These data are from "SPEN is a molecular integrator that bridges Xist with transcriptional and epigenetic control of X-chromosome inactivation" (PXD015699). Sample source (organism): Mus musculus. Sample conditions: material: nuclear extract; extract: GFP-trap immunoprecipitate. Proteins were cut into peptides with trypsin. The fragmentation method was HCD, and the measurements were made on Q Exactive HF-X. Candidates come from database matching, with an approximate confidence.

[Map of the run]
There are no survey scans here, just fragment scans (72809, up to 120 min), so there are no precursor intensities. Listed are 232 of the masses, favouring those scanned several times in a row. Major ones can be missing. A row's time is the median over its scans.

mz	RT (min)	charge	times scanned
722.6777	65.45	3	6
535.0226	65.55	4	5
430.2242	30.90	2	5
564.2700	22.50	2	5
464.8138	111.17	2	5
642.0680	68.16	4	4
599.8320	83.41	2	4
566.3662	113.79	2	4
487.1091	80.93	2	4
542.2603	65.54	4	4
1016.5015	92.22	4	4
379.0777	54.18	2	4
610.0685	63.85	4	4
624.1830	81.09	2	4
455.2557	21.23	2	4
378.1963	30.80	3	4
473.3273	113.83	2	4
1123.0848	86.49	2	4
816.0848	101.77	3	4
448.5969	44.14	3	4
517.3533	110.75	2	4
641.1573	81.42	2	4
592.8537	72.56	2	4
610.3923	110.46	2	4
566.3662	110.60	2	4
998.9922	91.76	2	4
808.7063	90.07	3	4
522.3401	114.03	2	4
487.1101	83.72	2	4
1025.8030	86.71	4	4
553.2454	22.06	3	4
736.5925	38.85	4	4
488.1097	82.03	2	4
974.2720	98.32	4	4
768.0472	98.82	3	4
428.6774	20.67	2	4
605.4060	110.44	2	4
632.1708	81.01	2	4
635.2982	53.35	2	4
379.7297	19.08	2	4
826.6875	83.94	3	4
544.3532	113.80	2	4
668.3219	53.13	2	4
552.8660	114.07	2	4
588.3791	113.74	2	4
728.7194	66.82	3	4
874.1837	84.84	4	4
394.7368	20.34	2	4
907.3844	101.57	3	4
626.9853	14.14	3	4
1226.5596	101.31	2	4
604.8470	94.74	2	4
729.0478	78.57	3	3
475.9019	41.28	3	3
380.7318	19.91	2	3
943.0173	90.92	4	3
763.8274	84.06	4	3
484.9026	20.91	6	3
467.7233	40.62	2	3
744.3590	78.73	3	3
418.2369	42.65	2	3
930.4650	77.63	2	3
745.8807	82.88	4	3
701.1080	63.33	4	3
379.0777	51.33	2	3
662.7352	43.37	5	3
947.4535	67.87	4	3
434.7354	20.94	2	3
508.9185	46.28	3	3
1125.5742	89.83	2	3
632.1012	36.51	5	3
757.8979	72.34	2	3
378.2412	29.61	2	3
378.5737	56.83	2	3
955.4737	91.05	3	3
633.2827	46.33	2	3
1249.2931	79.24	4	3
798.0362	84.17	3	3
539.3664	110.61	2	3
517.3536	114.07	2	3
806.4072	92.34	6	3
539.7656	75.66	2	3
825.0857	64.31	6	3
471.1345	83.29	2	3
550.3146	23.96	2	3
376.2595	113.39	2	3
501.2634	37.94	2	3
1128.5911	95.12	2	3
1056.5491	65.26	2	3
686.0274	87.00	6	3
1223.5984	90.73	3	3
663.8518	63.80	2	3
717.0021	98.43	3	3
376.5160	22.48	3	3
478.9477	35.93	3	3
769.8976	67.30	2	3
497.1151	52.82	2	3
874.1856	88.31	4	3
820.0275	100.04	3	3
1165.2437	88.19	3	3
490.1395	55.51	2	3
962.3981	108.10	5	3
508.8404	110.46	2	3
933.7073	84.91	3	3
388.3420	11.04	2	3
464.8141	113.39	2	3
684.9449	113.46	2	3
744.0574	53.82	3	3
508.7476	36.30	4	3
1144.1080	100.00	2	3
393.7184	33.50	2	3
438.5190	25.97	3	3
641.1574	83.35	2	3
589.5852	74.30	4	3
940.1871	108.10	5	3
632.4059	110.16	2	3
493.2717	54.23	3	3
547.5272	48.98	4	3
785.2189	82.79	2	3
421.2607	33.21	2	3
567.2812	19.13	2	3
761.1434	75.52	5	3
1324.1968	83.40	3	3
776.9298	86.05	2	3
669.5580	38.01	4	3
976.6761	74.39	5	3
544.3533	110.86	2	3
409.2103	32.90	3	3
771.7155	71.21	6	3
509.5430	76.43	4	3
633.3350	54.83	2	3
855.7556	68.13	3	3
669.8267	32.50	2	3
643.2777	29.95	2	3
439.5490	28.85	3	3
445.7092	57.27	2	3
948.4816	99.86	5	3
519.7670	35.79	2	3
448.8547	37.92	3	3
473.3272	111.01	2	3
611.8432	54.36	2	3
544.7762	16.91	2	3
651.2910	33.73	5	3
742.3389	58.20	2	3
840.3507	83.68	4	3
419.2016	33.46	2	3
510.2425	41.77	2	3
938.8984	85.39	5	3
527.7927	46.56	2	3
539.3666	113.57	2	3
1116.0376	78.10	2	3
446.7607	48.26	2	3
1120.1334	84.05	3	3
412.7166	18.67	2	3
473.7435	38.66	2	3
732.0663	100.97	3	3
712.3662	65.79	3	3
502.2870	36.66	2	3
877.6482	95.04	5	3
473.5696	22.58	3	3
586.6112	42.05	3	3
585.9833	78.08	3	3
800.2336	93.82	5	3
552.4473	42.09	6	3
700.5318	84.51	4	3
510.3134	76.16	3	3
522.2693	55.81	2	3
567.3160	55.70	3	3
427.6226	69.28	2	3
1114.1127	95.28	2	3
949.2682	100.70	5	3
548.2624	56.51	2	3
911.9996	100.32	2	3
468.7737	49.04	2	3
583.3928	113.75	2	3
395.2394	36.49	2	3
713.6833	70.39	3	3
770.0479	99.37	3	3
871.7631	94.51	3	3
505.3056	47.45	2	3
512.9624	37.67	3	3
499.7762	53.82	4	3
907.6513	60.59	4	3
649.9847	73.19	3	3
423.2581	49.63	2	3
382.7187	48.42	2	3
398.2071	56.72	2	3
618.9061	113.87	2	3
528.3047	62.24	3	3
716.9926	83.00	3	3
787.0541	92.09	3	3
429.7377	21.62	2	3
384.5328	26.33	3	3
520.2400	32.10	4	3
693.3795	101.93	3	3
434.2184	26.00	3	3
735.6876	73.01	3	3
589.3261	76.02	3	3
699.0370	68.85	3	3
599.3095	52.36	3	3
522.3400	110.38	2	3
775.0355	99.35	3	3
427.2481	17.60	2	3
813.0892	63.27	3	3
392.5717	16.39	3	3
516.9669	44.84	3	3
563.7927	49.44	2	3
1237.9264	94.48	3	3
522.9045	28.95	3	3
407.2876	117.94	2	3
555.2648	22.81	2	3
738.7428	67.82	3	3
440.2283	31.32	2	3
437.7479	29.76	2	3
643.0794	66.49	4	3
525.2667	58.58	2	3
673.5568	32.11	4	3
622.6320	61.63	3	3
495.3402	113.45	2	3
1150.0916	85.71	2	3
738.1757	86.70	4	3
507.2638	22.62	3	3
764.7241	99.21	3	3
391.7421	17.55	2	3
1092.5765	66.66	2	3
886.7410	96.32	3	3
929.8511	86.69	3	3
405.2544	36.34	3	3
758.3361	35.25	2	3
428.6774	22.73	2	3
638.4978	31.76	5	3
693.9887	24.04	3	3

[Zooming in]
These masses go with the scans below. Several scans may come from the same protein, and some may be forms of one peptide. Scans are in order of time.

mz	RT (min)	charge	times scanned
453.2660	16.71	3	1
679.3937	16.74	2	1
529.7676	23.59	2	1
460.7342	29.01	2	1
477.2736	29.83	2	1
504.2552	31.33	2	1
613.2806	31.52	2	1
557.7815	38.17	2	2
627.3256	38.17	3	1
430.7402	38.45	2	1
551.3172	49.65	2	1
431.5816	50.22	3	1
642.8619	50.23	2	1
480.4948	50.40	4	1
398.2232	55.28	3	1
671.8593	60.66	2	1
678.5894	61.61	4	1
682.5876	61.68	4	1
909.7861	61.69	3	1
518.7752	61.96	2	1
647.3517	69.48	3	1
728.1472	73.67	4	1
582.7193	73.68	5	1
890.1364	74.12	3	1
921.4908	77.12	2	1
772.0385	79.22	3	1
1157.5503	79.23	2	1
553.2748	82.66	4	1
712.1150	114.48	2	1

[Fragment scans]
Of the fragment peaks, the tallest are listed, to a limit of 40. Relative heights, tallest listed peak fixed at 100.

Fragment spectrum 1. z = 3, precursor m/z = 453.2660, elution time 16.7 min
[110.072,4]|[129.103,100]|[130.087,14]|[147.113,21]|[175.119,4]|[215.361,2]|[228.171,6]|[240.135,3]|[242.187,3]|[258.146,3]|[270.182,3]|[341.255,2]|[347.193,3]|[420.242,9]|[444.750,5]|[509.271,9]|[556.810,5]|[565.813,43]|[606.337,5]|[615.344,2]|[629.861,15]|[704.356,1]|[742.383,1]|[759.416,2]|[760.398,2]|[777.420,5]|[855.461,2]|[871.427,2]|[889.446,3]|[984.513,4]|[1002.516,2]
Fragment assignments: 147.113 y1+ +K | 347.193 y3+ +AE | 760.398 y6+ +RQE | 889.446 y7+ +E | 509.271 y8++ +K | 565.813 y9++ +L | 629.861 y10++ +K | 420.242 y10+++ | 228.171 b2+ +VK | 341.255 b3+ +L | 606.337 b10++ | 129.103 y1-H2O+ | 130.087 y1-NH3+ | 258.146 y2-H2O+ | 742.383 y6-H2O+ | 871.427 y7-H2O+ | 556.810 y9-H2O++ | 242.187 internal KL
Possible identities:
* VKLKERQEAEK | confident
Protein: U2 small nuclear ribonucleoprotein A' (Snrpa1, P57784)

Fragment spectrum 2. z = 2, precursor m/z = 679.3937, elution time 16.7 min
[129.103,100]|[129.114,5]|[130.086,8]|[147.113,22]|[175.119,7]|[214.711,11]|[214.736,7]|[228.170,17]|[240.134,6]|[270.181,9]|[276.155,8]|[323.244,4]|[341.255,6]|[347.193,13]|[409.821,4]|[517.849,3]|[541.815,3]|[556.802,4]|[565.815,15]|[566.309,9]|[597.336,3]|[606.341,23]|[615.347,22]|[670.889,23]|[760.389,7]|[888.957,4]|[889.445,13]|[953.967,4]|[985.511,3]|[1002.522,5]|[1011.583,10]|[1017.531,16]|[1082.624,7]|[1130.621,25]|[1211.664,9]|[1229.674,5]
Same neutral mass as scan 1, at another charge and at about the same time. Shared peaks include that scan's b2+, b3+, b10++, y1+, y3+, y6+, y7+ and y9++.
Fragment assignments: 147.113 y1+ +K | 276.155 y2+ +E | 347.193 y3+ +A | 760.389 y6+ +RQE | 889.445 y7+ +E | 1017.531 y8+ +K | 1130.621 y9+ +L | 565.815 y9++ | 228.170 b2+ +VK | 341.255 b3+ +L | 1011.583 b8+ | 1082.624 b9+ +A | 541.815 b9++ | 1211.664 b10+ +E | 606.341 b10++ | 129.103 y1-H2O+ | 130.086 y1-NH3+ | 556.802 y9-H2O++ | 323.244 b3-H2O+ | 597.336 b10-H2O++ | 670.889 parent-NH3++ | 129.114 imm R
Possible identities:
* VKLKERQEAEK | confident
Protein: U2 small nuclear ribonucleoprotein A' (Snrpa1, P57784)

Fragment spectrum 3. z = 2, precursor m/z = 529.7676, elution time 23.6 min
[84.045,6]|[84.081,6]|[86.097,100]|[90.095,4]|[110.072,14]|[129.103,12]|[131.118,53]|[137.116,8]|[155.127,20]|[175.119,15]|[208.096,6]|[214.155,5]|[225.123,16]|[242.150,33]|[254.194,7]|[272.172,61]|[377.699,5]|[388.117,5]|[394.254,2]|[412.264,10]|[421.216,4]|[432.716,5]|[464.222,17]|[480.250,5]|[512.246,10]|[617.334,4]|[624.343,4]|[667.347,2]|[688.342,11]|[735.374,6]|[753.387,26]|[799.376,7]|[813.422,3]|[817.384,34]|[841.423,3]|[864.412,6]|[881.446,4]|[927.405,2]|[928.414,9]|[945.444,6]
Fragment assignments: 155.127 y1+ +K[Label:13C(6)15N(2)] | 254.194 y2+ +V | 412.264 y4+ +SA | 688.342 y6+ +M[Oxidation]E | 817.384 y7+ +E | 945.444 y8+ +Q | 242.150 b2+ +LQ | 137.116 y1-H2O+ | 394.254 y4-H2O+ | 624.343 y6-CH4SO+ | 753.387 y7-CH4SO+ | 799.376 y7-H2O+ | 881.446 y8-CH4SO+ | 928.414 y8-NH3+ | 464.222 y8-H2O++ | 225.123 b2-NH3+ | 214.155 a2+ | 84.045 imm E-H2O | 86.097 imm L/I
Possible identities:
* LQEM[Oxidation]ESAVK[Label:13C(6)15N(2)] | confident
Protein: Myosin-9 (Myh9, Q8VDD5)

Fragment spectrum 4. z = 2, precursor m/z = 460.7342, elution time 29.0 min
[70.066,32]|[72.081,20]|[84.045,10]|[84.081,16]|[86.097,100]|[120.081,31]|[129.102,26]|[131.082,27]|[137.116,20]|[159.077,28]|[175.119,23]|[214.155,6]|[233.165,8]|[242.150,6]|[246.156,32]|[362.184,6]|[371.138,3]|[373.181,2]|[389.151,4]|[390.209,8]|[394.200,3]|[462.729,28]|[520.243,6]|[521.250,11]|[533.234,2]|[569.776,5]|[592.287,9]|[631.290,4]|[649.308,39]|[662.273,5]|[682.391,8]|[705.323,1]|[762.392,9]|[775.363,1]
Fragment assignments: 175.119 y1+ +R | 390.209 y3+ +SQ | 521.250 y4+ +M | 592.287 y5+ +A | 649.308 y6+ +G | 762.392 y7+ +L | 159.077 b2+ +SA | 373.181 y3-NH3+ | 131.082 a2+ | 242.150 internal ALG | 84.045 imm Q-NH3 | 86.097 imm L/I
Possible identities:
* SALGAMSQR | confident
Protein: Protein PIMREG (Pimreg, Q8BFY7)

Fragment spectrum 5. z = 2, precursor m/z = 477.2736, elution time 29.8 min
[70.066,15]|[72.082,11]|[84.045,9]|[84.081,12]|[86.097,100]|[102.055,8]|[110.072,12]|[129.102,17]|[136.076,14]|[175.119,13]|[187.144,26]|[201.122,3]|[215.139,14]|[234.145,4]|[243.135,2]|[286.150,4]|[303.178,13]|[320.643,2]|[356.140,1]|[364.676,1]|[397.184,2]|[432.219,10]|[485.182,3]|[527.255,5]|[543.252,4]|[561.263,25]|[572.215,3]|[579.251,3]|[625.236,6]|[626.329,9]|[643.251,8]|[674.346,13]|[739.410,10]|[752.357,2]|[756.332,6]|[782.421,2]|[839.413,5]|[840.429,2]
Fragment assignments: 527.255 y4+ | 626.329 y5+ +V | 739.410 y6+ +L | 215.139 b2+ +TL | 187.144 a2+ | 72.082 imm V | 86.097 imm L/I
Possible identities:
* TLLVNNNR[Label:13C(6)15N(4)] | possible
Protein: U2 small nuclear ribonucleoprotein A' (Snrpa1, P57784), if the peptide is right

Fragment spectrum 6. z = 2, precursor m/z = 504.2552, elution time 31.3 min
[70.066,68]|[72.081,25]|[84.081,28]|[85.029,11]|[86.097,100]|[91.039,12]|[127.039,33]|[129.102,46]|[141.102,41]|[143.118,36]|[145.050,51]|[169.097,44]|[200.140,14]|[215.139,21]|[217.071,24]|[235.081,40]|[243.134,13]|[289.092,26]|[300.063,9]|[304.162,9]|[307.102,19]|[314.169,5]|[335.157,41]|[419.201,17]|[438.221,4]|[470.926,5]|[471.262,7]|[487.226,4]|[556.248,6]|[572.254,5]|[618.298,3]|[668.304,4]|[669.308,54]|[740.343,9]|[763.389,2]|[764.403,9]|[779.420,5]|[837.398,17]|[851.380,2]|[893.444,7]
Fragment assignments: 314.169 y2+ +ER[Label:13C(6)15N(4)] | 572.254 y4+ +EE | 669.308 y5+ +P | 335.157 y5++ | 740.343 y6+ +A | 837.398 y7+ +P | 419.201 y7++ | 143.118 a2+ | 141.102 internal PA-CO | 169.097 internal PA | 70.066 imm P | 86.097 imm L/I
Possible identities:
* GIPAPEEER[Label:13C(6)15N(4)] | confident
Protein: Activator of 90 kDa heat shock protein ATPase homolog 1 (Ahsa1, Q8BK64)

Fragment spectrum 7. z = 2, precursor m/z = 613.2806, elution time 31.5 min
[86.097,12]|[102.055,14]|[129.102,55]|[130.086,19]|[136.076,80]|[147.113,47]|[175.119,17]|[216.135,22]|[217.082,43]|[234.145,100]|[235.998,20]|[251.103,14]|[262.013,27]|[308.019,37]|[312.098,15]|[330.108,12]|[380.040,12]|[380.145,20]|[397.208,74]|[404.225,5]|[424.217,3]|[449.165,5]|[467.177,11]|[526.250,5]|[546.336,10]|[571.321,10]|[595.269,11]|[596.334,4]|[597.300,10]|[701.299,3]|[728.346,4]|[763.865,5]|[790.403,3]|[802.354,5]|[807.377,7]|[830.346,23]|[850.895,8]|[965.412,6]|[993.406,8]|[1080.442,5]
Fragment assignments: -
Possible identities: no confident match

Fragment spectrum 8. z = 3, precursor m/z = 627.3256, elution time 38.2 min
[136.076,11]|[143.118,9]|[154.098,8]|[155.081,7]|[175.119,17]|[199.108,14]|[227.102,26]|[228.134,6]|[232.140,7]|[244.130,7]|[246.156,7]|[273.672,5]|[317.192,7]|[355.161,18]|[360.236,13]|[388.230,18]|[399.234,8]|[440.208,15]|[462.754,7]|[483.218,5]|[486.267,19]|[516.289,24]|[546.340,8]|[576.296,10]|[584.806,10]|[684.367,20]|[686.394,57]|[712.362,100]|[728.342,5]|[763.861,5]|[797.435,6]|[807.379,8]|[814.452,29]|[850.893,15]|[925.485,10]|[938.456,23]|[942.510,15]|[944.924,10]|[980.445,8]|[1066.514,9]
Fragment assignments: 175.119 y1+ +R | 246.156 y2+ +A | 317.192 y3+ +A | 388.230 y4+ +A | 516.289 y5+ +Q | 686.394 y7+ +GL | 814.452 y8+ +Q | 942.510 y9+ +Q | 584.806 y11++ +PE | 399.234 b3+ +RLE | 486.267 b4+ +S | 712.362 b6+ +PE | 938.456 b8+ +PE | 1066.514 b9+ +Q | 925.485 y9-NH3+ | 576.296 y11-NH3++ | 684.367 a6+ | 199.108 internal PE-CO | 227.102 internal PE | 355.161 internal PEQ | 483.218 internal PEQQ
Possible identities:
* RLESPEPEQQGLQAAAR | confident
Protein: Protein PIMREG (Pimreg, Q8BFY7)

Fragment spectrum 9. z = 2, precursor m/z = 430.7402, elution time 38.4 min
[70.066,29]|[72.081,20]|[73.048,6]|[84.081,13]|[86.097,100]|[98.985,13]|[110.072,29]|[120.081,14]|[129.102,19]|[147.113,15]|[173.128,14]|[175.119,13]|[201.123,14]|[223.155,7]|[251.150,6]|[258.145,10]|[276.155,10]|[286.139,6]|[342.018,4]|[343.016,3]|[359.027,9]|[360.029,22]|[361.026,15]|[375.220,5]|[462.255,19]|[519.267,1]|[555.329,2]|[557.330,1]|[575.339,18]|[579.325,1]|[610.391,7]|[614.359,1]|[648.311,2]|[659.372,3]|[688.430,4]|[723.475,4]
Fragment assignments: 147.113 y1+ +K | 276.155 y2+ +E | 375.220 y3+ +V | 462.255 y4+ +S | 575.339 y5+ +I | 688.430 y6+ +I | 286.139 b3+ +GDI | 129.102 y1-H2O+ | 557.330 y5-H2O+ | 258.145 a3+ | 173.128 internal IS-CO | 201.123 internal IS | 72.081 imm V | 84.081 imm K-NH3 | 86.097 imm L/I
Possible identities:
* GDIISVEK | confident
Protein: Integrin-linked kinase-associated serine/threonine phosphatase 2C (Ilkap, Q8R0F6)

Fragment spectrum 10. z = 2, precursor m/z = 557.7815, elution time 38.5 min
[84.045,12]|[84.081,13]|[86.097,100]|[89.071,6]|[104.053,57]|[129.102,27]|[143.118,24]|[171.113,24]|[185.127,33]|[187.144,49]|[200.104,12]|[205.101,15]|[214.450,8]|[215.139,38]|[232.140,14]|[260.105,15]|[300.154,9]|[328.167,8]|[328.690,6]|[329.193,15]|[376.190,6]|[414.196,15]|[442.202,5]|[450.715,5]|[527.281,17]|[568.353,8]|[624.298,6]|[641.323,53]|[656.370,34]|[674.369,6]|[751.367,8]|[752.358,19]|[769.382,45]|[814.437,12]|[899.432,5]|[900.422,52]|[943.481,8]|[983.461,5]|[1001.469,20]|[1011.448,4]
Fragment assignments: 185.127 y1+ +R[Label:13C(6)15N(4)] | 300.154 y2+ +D | 414.196 y3+ +N | 527.281 y4+ +L | 641.323 y5+ +N | 769.382 y6+ +Q | 900.422 y7+ +M | 450.715 y7++ | 1001.469 y8+ +T | 215.139 b2+ +IT | 624.298 y5-NH3+ | 751.367 y6-H2O+ | 752.358 y6-NH3+ | 376.190 y6-H2O++ | 442.202 y7-NH3++ | 983.461 y8-H2O+ | 328.167 b3-H2O+ | 187.144 a2+ | 260.105 internal MQ | 84.045 imm Q-NH3 | 86.097 imm L/I | 104.053 imm M
Possible identities:
* ITMQNLNDR[Label:13C(6)15N(4)] | possible
* LTMQNLNDR[Label:13C(6)15N(4)] | possible
I/L variants: identical fragment masses.

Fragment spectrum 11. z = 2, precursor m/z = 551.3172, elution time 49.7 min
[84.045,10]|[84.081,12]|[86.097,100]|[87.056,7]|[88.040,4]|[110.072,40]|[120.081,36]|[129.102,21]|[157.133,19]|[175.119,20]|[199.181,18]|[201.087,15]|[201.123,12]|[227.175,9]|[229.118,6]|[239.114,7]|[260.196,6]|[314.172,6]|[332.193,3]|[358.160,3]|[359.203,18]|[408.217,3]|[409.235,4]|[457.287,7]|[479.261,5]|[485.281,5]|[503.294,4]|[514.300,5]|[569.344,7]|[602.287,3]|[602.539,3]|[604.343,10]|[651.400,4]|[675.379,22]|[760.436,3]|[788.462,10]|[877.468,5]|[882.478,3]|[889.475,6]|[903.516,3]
Fragment assignments: 175.119 y1+ +R | 503.294 y4+ +SQL | 604.343 y5+ +T | 675.379 y6+ +A | 788.462 y7+ +L | 201.087 b2+ +EA | 314.172 b3+ +L | 485.281 y4-H2O+ | 84.045 imm E-H2O | 86.097 imm L/I
Possible identities:
* EALLATSQLR | confident
Protein: CASP8-associated protein 2 (Casp8ap2, Q9WUF3)

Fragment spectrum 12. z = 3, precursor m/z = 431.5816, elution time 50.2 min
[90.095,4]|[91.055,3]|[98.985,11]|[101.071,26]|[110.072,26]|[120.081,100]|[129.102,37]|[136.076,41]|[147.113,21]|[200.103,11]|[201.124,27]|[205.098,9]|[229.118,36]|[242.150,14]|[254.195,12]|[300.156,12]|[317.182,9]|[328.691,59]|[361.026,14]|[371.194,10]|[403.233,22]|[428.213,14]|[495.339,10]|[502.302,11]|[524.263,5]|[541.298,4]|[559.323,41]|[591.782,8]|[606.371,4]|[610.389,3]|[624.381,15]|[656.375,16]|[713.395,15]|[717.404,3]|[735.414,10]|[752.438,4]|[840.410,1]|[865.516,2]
Fragment assignments: 254.195 y2+ +VK[Label:13C(6)15N(2)] | 495.339 y4+ +LQ | 624.381 y5+ +E | 752.438 y6+ +Q | 865.516 y7+ +L | 229.118 b2+ +VE | 300.156 b3+ +A | 428.213 b4+ +Q | 541.298 b5+ +L | 606.371 y5-H2O+ | 735.414 y6-NH3+ | 201.124 a2+ | 371.194 internal LQE | 101.071 imm Q
Possible identities:
* VEAQLQELQVK[Label:13C(6)15N(2)] | confident
Protein: Myosin-9 (Myh9, Q8VDD5)

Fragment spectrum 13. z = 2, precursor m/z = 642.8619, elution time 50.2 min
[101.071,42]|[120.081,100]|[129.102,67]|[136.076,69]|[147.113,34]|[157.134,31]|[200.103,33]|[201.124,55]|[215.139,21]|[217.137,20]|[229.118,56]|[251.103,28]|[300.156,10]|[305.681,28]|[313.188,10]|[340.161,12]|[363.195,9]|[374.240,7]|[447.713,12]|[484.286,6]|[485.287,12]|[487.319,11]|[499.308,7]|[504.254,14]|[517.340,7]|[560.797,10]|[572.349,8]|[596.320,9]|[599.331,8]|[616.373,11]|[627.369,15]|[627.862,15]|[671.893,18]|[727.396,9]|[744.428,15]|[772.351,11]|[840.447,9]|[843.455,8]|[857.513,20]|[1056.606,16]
Against scan 12, this peptide measures about 8.01 Da lighter. Recurring here: scan 12's b2+ and b3+. Shifted by that mass: that scan's y4+ to 487.319, y5+ to 616.373, y6+ to 744.428, y7+ to 857.513.
Fragment assignments: 147.113 y1+ +K | 374.240 y3+ +QV | 487.319 y4+ +L | 616.373 y5+ +E | 744.428 y6+ +Q | 857.513 y7+ +L | 1056.606 y9+ +AQ | 229.118 b2+ +VE | 300.156 b3+ +A | 129.102 y1-H2O+ | 599.331 y5-NH3+ | 727.396 y6-NH3+ | 484.286 y8-H2O++ | 201.124 a2+ | 313.188 internal AQL | 101.071 imm Q
Possible identities:
* VEAQLQELQVK | confident
Protein: Myosin-9 (Myh9, Q8VDD5)

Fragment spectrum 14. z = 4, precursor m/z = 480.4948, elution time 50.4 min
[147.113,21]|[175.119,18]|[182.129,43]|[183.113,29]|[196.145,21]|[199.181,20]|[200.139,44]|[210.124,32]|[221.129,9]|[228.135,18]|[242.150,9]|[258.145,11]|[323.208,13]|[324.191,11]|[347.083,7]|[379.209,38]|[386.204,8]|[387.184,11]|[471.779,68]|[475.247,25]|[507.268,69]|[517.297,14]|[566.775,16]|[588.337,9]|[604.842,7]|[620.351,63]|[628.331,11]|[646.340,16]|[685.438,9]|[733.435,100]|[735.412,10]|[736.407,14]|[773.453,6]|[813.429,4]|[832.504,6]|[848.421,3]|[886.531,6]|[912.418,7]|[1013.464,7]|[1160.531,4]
Fragment assignments: 147.113 y1+ +K | 517.297 y4+ +LQE | 646.340 y5+ +E | 1013.464 b8+ | 1160.531 b9+ +F | 258.145 y2-H2O+ | 386.204 y3-H2O+ | 387.184 y3-NH3+ | 628.331 y5-H2O+ | 221.129 a2+
Possible identities:
* FTKDRYDSFIELQEK | probable
Protein: Phenylalanine--tRNA ligase beta subunit (Farsb, Q9WUA2)

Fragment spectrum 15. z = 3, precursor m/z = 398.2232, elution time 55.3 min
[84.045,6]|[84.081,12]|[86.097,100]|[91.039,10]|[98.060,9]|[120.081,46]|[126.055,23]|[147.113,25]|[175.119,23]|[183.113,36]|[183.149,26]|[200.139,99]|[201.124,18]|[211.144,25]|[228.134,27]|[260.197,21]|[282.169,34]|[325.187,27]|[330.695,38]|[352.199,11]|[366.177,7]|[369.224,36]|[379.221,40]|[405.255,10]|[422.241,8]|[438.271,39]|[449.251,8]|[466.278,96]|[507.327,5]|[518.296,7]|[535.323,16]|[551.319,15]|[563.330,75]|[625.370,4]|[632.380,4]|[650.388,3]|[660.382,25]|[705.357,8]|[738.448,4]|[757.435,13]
Fragment assignments: -
Possible identities: unidentified
A peptide near this m/z would explain some peaks: NLPLPPPPPPR/3 at m/z 398.90, with 175.119 y1+ | 228.134 b2+ | 325.187 b3+ | 369.224 y3+ | 438.271 b4+ | 466.278 y4+ | 535.323 b5+ | 563.330 y5+ | 632.380 b6+ | 660.382 y6+ | 757.435 y7+

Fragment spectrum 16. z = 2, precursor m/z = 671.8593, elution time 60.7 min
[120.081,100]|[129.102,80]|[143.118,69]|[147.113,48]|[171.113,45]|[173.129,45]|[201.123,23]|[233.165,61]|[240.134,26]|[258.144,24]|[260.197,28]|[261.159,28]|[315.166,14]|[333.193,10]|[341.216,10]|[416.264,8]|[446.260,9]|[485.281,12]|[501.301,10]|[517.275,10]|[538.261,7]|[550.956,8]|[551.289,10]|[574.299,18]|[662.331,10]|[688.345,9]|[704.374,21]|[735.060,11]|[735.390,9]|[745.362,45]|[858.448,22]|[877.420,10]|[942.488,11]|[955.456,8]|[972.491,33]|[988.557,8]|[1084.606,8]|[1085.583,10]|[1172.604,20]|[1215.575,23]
Fragment assignments: 147.113 y1+ +K | 333.193 y2+ +W | 517.275 y4+ +PS | 574.299 y5+ +G | 688.345 y6+ +N | 745.362 y7+ +G | 858.448 y8+ +L | 972.491 y9+ +N | 1085.583 y10+ +L | 1172.604 y11+ +S | 171.113 b2+ +AV | 258.144 b3+ +S | 129.102 y1-H2O+ | 955.456 y9-NH3+ | 240.134 b3-H2O+ | 143.118 a2+ | 173.129 internal SL-CO | 201.123 internal SL | 315.166 internal SLN | 341.216 internal LNL
Possible identities:
* AVSLNLGNGPSWK | confident
Protein: Protein PIMREG (Pimreg, Q8BFY7)

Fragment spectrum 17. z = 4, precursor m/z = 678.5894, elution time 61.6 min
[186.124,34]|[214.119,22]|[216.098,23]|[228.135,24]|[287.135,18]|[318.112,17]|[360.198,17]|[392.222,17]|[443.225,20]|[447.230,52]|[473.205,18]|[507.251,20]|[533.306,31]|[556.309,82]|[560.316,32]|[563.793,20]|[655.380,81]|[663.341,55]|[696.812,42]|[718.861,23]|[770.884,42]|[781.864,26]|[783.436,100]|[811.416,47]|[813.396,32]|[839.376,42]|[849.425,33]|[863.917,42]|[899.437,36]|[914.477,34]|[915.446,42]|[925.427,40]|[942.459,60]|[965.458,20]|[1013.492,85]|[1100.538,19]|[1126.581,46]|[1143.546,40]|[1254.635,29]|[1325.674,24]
Fragment assignments: 360.198 y3+ +GQR | 447.230 y4+ +S | 560.316 y5+ +L | 811.416 y7+ +NH | 942.459 y8+ +M | 1013.492 y9+ +A | 507.251 y9++ | 1126.581 y10+ +L | 563.793 y10++ | 1254.635 y11+ +Q | 1325.674 y12+ +A | 663.341 y12++ | 770.884 y14++ +SQ | 863.917 y16++ +DA | 899.437 y17++ +A | 443.225 b4+ | 556.309 b5+ +L | 655.380 b6+ +V | 783.436 b7+ +Q | 392.222 b7++ | 914.477 b8+ +M | 1100.538 b10+ +AD | 925.427 y8-NH3+ | 718.861 y13-NH3++ | 216.098 internal SQ | 228.135 internal VQ | 287.135 internal ASQ | 318.112 internal MAD
Possible identities:
* KENALVQMADASQAQLAMNHLSGQR | confident
Protein: Polypyrimidine tract-binding protein 3 (Ptbp3, Q8BHD7)

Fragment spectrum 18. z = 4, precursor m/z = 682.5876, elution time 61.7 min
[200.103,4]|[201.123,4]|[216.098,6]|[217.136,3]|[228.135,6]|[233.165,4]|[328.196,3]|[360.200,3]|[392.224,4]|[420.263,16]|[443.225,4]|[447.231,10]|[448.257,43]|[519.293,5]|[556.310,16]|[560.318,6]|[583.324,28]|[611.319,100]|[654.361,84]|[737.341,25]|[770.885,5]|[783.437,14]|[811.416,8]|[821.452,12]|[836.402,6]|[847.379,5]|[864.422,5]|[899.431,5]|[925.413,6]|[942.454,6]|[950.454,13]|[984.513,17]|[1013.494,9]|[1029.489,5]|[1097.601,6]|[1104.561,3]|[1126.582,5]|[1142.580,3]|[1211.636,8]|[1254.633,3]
Compared with scan 17, the neutral mass is about 15.99 Da heavier. Recurring here: scan 17's y5+, y7+, y8+, y9+, y10+, y11+, y14++ and y17++.
Fragment assignments: 360.200 y3+ +GQR | 447.231 y4+ +S | 560.318 y5+ +L | 811.416 y7+ +NH | 942.454 y8+ +M | 1013.494 y9+ +A | 1126.582 y10+ +L | 1254.633 y11+ +Q | 770.885 y14++ +SQA | 899.431 y17++ +ADA | 443.225 b4+ | 556.310 b5+ +L | 328.196 b6++ +V | 783.437 b7+ +Q | 392.224 b7++ | 950.454 b18-NH3++
Possible identities:
* KENALVQM[Oxidation]ADASQAQLAMNHLSGQR | confident
Protein: Polypyrimidine tract-binding protein 3 (Ptbp3, Q8BHD7)

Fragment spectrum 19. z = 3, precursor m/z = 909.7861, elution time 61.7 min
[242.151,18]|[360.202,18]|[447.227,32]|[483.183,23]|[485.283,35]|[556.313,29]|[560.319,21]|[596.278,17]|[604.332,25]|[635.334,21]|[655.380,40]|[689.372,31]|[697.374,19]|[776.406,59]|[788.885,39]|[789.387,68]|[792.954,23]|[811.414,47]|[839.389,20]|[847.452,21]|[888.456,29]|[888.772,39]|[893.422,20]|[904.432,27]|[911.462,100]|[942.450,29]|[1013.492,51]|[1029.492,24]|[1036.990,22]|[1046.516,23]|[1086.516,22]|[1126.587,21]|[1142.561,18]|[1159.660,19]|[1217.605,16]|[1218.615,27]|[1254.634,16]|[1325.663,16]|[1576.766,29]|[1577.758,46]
Same neutral mass as scan 18, in a different charge state and at about the same time. The peaks in common include scan 18's y3+, y4+, y5+, y7+, y8+, y9+, y10+ and y11+.
Fragment assignments: 360.202 y3+ +GQR | 447.227 y4+ +S | 560.319 y5+ +L | 697.374 y6+ +H | 811.414 y7+ +N | 942.450 y8+ +M | 1013.492 y9+ +A | 1126.587 y10+ +L | 1254.634 y11+ +Q | 1325.663 y12+ +A | 1036.990 y19++ | 1086.516 y20++ +V | 556.313 b5+ | 655.380 b6+ +V
Possible identities:
* KENALVQM[Oxidation]ADASQAQLAMNHLSGQR | confident
Protein: Polypyrimidine tract-binding protein 3 (Ptbp3, Q8BHD7)

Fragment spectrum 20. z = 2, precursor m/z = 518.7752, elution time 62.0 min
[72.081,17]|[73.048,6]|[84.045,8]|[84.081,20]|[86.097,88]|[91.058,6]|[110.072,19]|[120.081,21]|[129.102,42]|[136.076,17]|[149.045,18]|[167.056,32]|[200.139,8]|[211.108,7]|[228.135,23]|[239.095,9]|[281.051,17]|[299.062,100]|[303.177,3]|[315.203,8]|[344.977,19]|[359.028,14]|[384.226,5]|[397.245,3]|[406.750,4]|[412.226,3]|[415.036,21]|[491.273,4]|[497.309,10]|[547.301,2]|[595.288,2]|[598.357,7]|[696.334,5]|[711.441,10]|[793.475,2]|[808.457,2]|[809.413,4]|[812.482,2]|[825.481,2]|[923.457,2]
Fragment assignments: 315.203 y3+ +PAK | 595.288 y5+ +LS[Phospho] | 696.334 y6+ +T | 809.413 y7+ +L | 923.457 y8+ +N | 228.135 b2+ +LN | 129.102 y1-H2O+ | 384.226 y4-H3PO4+ | 497.309 y5-H3PO4+ | 598.357 y6-H3PO4+ | 711.441 y7-H3PO4+ | 825.481 y8-H3PO4+ | 211.108 b2-NH3+ | 200.139 a2+ | 84.081 imm K-NH3 | 86.097 imm L/I
Possible identities:
* LNLTLS[Phospho]PAK | confident
Protein: CASP8-associated protein 2 (Casp8ap2, Q9WUF3)

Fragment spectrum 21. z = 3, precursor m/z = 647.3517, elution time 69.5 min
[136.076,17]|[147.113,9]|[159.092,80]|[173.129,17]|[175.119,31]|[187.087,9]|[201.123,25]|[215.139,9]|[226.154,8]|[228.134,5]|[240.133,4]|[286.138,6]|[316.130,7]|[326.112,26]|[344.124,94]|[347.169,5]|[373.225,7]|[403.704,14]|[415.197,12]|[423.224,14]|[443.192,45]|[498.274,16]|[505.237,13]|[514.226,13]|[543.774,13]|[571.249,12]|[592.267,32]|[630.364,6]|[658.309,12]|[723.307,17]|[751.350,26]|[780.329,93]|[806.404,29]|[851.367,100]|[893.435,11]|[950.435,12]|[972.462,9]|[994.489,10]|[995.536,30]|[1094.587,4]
Fragment assignments: 175.119 y1+ +R | 806.404 y6+ | 403.704 y6++ | 893.435 y7+ +S | 994.489 y8+ +T | 215.139 b2+ +IT | 136.076 imm Y
Possible identities:
* ITLKETFLTSPEELYR | probable
Protein: Activator of 90 kDa heat shock protein ATPase homolog 1 (Ahsa1, Q8BK64)

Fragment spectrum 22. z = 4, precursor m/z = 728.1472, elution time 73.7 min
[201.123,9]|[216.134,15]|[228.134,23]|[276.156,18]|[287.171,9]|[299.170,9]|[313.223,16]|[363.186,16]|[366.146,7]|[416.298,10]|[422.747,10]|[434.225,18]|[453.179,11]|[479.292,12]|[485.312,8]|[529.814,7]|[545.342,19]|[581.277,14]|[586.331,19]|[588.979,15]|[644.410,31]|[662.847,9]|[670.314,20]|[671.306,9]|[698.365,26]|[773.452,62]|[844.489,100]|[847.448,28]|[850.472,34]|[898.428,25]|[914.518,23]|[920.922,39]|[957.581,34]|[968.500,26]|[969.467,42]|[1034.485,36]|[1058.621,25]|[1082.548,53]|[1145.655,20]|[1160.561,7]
Fragment assignments: 416.298 y3+ +RLK | 545.342 y4+ +E | 644.410 y5+ +V | 773.452 y6+ +E | 844.489 y7+ +A | 422.747 y7++ | 957.581 y8+ +L | 479.292 y8++ | 1058.621 y9+ +T | 529.814 y9++ | 1145.655 y10+ +S | 850.472 y16++ | 914.518 y17++ +K | 670.314 b8+ | 898.428 b10+ +VE | 969.467 b11+ +A | 1082.548 b12+ +I | 662.847 b14++ +KN | 698.365 b15++ +A | 847.448 b18++ +IAN | 588.979 b19+++ +A | 968.500 b21-NH3++ | 299.170 internal NAI | 313.223 internal AIK
Possible identities:
* KGGPSAGDVEAIKNAIANASTLAEVERLK | confident
Protein: U2 small nuclear ribonucleoprotein A' (Snrpa1, P57784)

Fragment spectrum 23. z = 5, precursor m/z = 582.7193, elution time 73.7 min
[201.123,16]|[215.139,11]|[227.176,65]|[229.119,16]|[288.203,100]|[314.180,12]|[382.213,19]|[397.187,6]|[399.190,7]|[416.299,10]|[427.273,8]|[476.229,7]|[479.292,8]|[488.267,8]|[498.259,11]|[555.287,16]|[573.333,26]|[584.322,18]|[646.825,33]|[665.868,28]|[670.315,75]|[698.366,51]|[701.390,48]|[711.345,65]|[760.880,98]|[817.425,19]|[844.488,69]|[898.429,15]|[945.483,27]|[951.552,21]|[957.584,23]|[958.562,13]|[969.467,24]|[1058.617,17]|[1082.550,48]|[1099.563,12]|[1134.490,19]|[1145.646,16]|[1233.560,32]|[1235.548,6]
The same neutral mass as scan 22, in a different charge state and at about the same time. Shared peaks include that scan's b12+, b15++, y3+, y7+, y8+, y8++, y9+ and y10+.
Fragment assignments: 416.299 y3+ +RLK | 844.488 y7+ | 957.584 y8+ +L | 479.292 y8++ | 1058.617 y9+ +T | 1145.646 y10+ +S | 573.333 y10++ | 665.868 y12++ +NA | 701.390 y13++ +A | 555.287 b7+ | 670.315 b8+ +D | 898.429 b10+ +VE | 969.467 b11+ +A | 1082.550 b12+ +I | 698.366 b15++ +KNA | 476.229 b11-H2O++ | 201.123 internal VE-CO | 215.139 internal TL | 229.119 internal VE | 314.180 internal KNA
Possible identities:
* KGGPSAGDVEAIKNAIANASTLAEVERLK | confident
Protein: U2 small nuclear ribonucleoprotein A' (Snrpa1, P57784)

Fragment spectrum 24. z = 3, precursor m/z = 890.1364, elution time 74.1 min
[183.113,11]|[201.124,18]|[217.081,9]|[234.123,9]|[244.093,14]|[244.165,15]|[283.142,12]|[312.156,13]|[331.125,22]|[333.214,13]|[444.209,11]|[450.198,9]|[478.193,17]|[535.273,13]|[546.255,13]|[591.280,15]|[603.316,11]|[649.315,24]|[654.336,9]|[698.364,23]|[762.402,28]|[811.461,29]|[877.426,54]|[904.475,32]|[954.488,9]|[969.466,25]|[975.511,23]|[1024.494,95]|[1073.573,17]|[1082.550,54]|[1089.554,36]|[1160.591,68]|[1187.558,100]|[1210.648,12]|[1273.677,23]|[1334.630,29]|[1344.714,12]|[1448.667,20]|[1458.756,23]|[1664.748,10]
Against scan 22, this peptide measures about 241.17 Da lighter. The peaks in common include that scan's b11+, b12+ and b15++. Shifted by that mass: that scan's y7+ to 603.316 (y5+ here), y10+ to 904.475 (y8+ here).
Fragment assignments: 603.316 y5+ | 904.475 y8+ +STL | 975.511 y9+ +A | 1089.554 y10+ +N | 1160.591 y11+ +A | 1273.677 y12+ +I | 1344.714 y13+ +A | 1458.756 y14+ +N | 969.466 b11+ | 1082.550 b12+ +I | 1210.648 b13+ +K | 698.364 b15++ +NA | 654.336 b14-NH3++ | 244.093 internal AGD | 331.125 internal SAGD
Possible identities:
* KGGPSAGDVEAIKNAIANASTLAEVER | probable
Protein: U2 small nuclear ribonucleoprotein A' (Snrpa1, P57784)
Likely co-fragmented peptide: ISENFYFDLNSDSVK/2 at m/z 889.42, with 201.124 b2+ | 333.214 y3+ | 444.209 b4+ | 535.273 y5+ | 591.280 b5+ | 649.315 y6+ | 762.402 y7+ | 877.426 y8+ | 1024.494 y9+ | 1187.558 y10+ | 1334.630 y11+ | 1448.667 y12+ | 1664.748 y14+

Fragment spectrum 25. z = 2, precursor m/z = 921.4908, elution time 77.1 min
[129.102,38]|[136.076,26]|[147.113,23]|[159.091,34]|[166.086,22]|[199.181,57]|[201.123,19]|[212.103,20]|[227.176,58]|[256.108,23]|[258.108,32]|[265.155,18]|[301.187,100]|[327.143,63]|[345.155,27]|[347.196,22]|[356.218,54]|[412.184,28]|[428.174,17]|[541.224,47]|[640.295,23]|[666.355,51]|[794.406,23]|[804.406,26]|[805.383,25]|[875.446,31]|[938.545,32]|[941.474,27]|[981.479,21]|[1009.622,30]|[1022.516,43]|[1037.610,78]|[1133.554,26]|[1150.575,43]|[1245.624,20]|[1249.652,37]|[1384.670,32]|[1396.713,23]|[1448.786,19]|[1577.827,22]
Fragment assignments: 166.086 y1+ +F | 265.155 y2+ +V | 1245.624 y11+ | 227.176 b2+ +LL | 356.218 b3+ +E | 938.545 b8+ | 1037.610 b9+ +V | 1448.786 b13+ | 1577.827 b14+ +E | 199.181 a2+ | 1009.622 a9+ | 412.184 internal PNAE | 541.224 internal PNAEE | 640.295 internal PNAEEV
Possible identities:
* LLELQNARVPNAEEVF | confident
Protein: Threonine--tRNA ligase, mitochondrial (Tars2, Q3UQ84)
Likely co-fragmented peptide: STGEAFVQFASQEIAEK/2 at m/z 921.45, with 147.113 y1+ | 347.196 y3+ | 804.406 y7+ | 875.446 y8+ | 1022.516 y9+ | 1150.575 y10+ | 1396.713 y12+

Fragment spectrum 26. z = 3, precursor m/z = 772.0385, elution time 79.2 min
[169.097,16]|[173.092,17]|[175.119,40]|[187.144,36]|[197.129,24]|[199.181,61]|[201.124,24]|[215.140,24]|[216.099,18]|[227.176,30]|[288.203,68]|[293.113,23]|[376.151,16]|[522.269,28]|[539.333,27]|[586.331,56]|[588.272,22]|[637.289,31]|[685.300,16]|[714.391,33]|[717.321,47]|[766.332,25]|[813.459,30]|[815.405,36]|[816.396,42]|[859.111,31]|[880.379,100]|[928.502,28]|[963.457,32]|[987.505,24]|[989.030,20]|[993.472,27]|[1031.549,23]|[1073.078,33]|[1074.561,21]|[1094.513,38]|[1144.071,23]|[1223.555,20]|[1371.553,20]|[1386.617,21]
Fragment assignments: 522.269 y5+ | 637.289 y6+ +D | 766.332 y7+ +E | 880.379 y8+ +N | 993.472 y9+ +I | 1094.513 y10+ +T | 1223.555 y11+ +E | 1386.617 y12+ +Y | 227.176 b2+ +II | 815.405 b7+ | 928.502 b8+ +I | 685.300 y12-NH3++ | 199.181 a2+
Possible identities:
* IISQMNQIYETINEDGNGFK | confident
Protein: Shugoshin 2A (Sgo2a, Q7TSY8)

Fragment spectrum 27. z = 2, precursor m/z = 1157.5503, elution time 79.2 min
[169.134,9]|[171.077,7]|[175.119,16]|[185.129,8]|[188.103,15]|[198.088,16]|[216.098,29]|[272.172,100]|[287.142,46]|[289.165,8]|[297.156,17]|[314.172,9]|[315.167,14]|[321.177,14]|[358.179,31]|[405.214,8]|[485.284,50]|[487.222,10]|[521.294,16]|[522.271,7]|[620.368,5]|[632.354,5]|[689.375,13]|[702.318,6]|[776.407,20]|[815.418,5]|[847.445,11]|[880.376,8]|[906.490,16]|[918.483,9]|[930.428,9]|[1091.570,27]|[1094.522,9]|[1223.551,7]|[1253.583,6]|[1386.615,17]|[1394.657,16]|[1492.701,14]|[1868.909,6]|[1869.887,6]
The same neutral mass as scan 26, at another charge and at about the same time. The peaks in common include that scan's b7+, y5+, y8+, y10+, y11+ and y12+.
Fragment assignments: 522.271 y5+ | 880.376 y8+ +NED | 1094.522 y10+ +TI | 1223.551 y11+ +E | 1386.615 y12+ +Y | 815.418 b7+ | 1091.570 b9+ +IY
Possible identities:
* IISQMNQIYETINEDGNGFK | probable
Protein: Shugoshin 2A (Sgo2a, Q7TSY8)

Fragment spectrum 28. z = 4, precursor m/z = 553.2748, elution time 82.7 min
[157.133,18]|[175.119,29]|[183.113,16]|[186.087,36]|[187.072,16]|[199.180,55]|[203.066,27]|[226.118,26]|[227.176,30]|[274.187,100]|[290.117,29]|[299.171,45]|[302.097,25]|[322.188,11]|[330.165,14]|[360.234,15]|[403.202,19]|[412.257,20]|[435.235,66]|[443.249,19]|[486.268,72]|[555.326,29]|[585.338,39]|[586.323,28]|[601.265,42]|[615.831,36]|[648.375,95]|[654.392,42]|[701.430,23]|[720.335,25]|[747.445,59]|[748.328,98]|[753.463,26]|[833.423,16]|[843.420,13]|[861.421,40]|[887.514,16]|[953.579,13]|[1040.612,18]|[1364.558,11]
Fragment assignments: 648.375 y6+ | 747.445 y7+ +V | 601.265 b6+ | 748.328 b7+ +F | 861.421 b8+ +I | 1364.558 b13+ | 843.420 b8-H2O+ | 720.335 a7+ | 833.423 a8+ | 290.117 internal SAM | 302.097 internal DAD | 403.202 internal SAMI
Possible identities:
* NRDGGTFISDADDVVSAMIVK | probable
Protein: Protein IWS1 homolog (Iws1, Q8C1D8)

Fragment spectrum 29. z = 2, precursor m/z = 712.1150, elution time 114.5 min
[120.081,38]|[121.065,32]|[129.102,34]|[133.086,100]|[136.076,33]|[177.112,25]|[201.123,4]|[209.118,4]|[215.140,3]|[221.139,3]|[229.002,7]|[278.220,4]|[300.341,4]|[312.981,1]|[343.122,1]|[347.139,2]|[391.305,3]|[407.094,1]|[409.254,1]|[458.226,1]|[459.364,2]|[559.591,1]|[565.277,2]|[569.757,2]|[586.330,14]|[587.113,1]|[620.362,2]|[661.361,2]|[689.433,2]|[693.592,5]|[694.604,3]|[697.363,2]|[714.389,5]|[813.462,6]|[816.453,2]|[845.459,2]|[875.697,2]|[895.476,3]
Fragment assignments: -
Possible identities: unassigned

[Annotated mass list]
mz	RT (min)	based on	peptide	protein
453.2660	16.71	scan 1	VKLKERQEAEK	Snrpa1
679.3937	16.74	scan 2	VKLKERQEAEK	Snrpa1
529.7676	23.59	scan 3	LQEM[Oxidation]ESAVK[Label:13C(6)15N(2)]	Myh9
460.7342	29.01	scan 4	SALGAMSQR	Pimreg
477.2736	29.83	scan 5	TLLVNNNR[Label:13C(6)15N(4)] (uncertain)	Snrpa1, if the peptide is right
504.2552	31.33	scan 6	GIPAPEEER[Label:13C(6)15N(4)]	Ahsa1
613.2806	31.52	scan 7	no label	-
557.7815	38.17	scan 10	ITMQNLNDR[Label:13C(6)15N(4)] (I or L uncertain)	-
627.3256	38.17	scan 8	RLESPEPEQQGLQAAAR	Pimreg
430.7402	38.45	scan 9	GDIISVEK	Ilkap
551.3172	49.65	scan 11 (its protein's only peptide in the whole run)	EALLATSQLR	Casp8ap2 (rests on one peptide)
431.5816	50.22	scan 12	VEAQLQELQVK[Label:13C(6)15N(2)]	Myh9
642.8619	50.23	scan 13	VEAQLQELQVK	Myh9
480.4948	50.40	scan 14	FTKDRYDSFIELQEK	Farsb
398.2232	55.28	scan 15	no label	-
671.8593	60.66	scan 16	AVSLNLGNGPSWK	Pimreg
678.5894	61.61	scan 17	KENALVQMADASQAQLAMNHLSGQR	Ptbp3
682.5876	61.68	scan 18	KENALVQM[Oxidation]ADASQAQLAMNHLSGQR	Ptbp3
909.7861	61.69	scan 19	KENALVQM[Oxidation]ADASQAQLAMNHLSGQR	Ptbp3
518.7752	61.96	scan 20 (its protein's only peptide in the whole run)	LNLTLS[Phospho]PAK	Casp8ap2 (rests on one peptide)
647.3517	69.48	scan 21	ITLKETFLTSPEELYR	Ahsa1
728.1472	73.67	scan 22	KGGPSAGDVEAIKNAIANASTLAEVERLK	Snrpa1
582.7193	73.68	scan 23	KGGPSAGDVEAIKNAIANASTLAEVERLK	Snrpa1
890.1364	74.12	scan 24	KGGPSAGDVEAIKNAIANASTLAEVER	Snrpa1
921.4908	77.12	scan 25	LLELQNARVPNAEEVF	Tars2
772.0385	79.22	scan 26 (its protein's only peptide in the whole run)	IISQMNQIYETINEDGNGFK	Sgo2a (rests on one peptide)
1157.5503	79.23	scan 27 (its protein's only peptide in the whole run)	IISQMNQIYETINEDGNGFK	Sgo2a (rests on one peptide)
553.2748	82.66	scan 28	NRDGGTFISDADDVVSAMIVK	Iws1
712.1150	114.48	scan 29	no label	-

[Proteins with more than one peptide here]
- Scans 1, 2, 22, 23 and 24: 3 peptides of U2 small nuclear ribonucleoprotein A' (Snrpa1, P57784). These scans cover residues 150-160 and 193-221 of its 255 residues. Scan 5 may belong here too.
- Scans 3, 12 and 13: 2 peptides of Myosin-9 (Myh9, Q8VDD5). These scans cover residues 1250-1260 and 1794-1802 of its 1960 residues.
- Scans 4, 8 and 16: 3 peptides of Protein PIMREG (Pimreg, Q8BFY7). These scans cover residues 56-85 and 89-97 of its 231 residues.
- Scans 6 and 21: 2 peptides of Activator of 90 kDa heat shock protein ATPase homolog 1 (Ahsa1, Q8BK64). These scans cover residues 209-224 and 306-314 of its 338 residues.
- Scans 11 and 20: 2 peptides of CASP8-associated protein 2 (Casp8ap2, Q9WUF3). These scans cover residues 555-563 and 619-628 of its 1962 residues.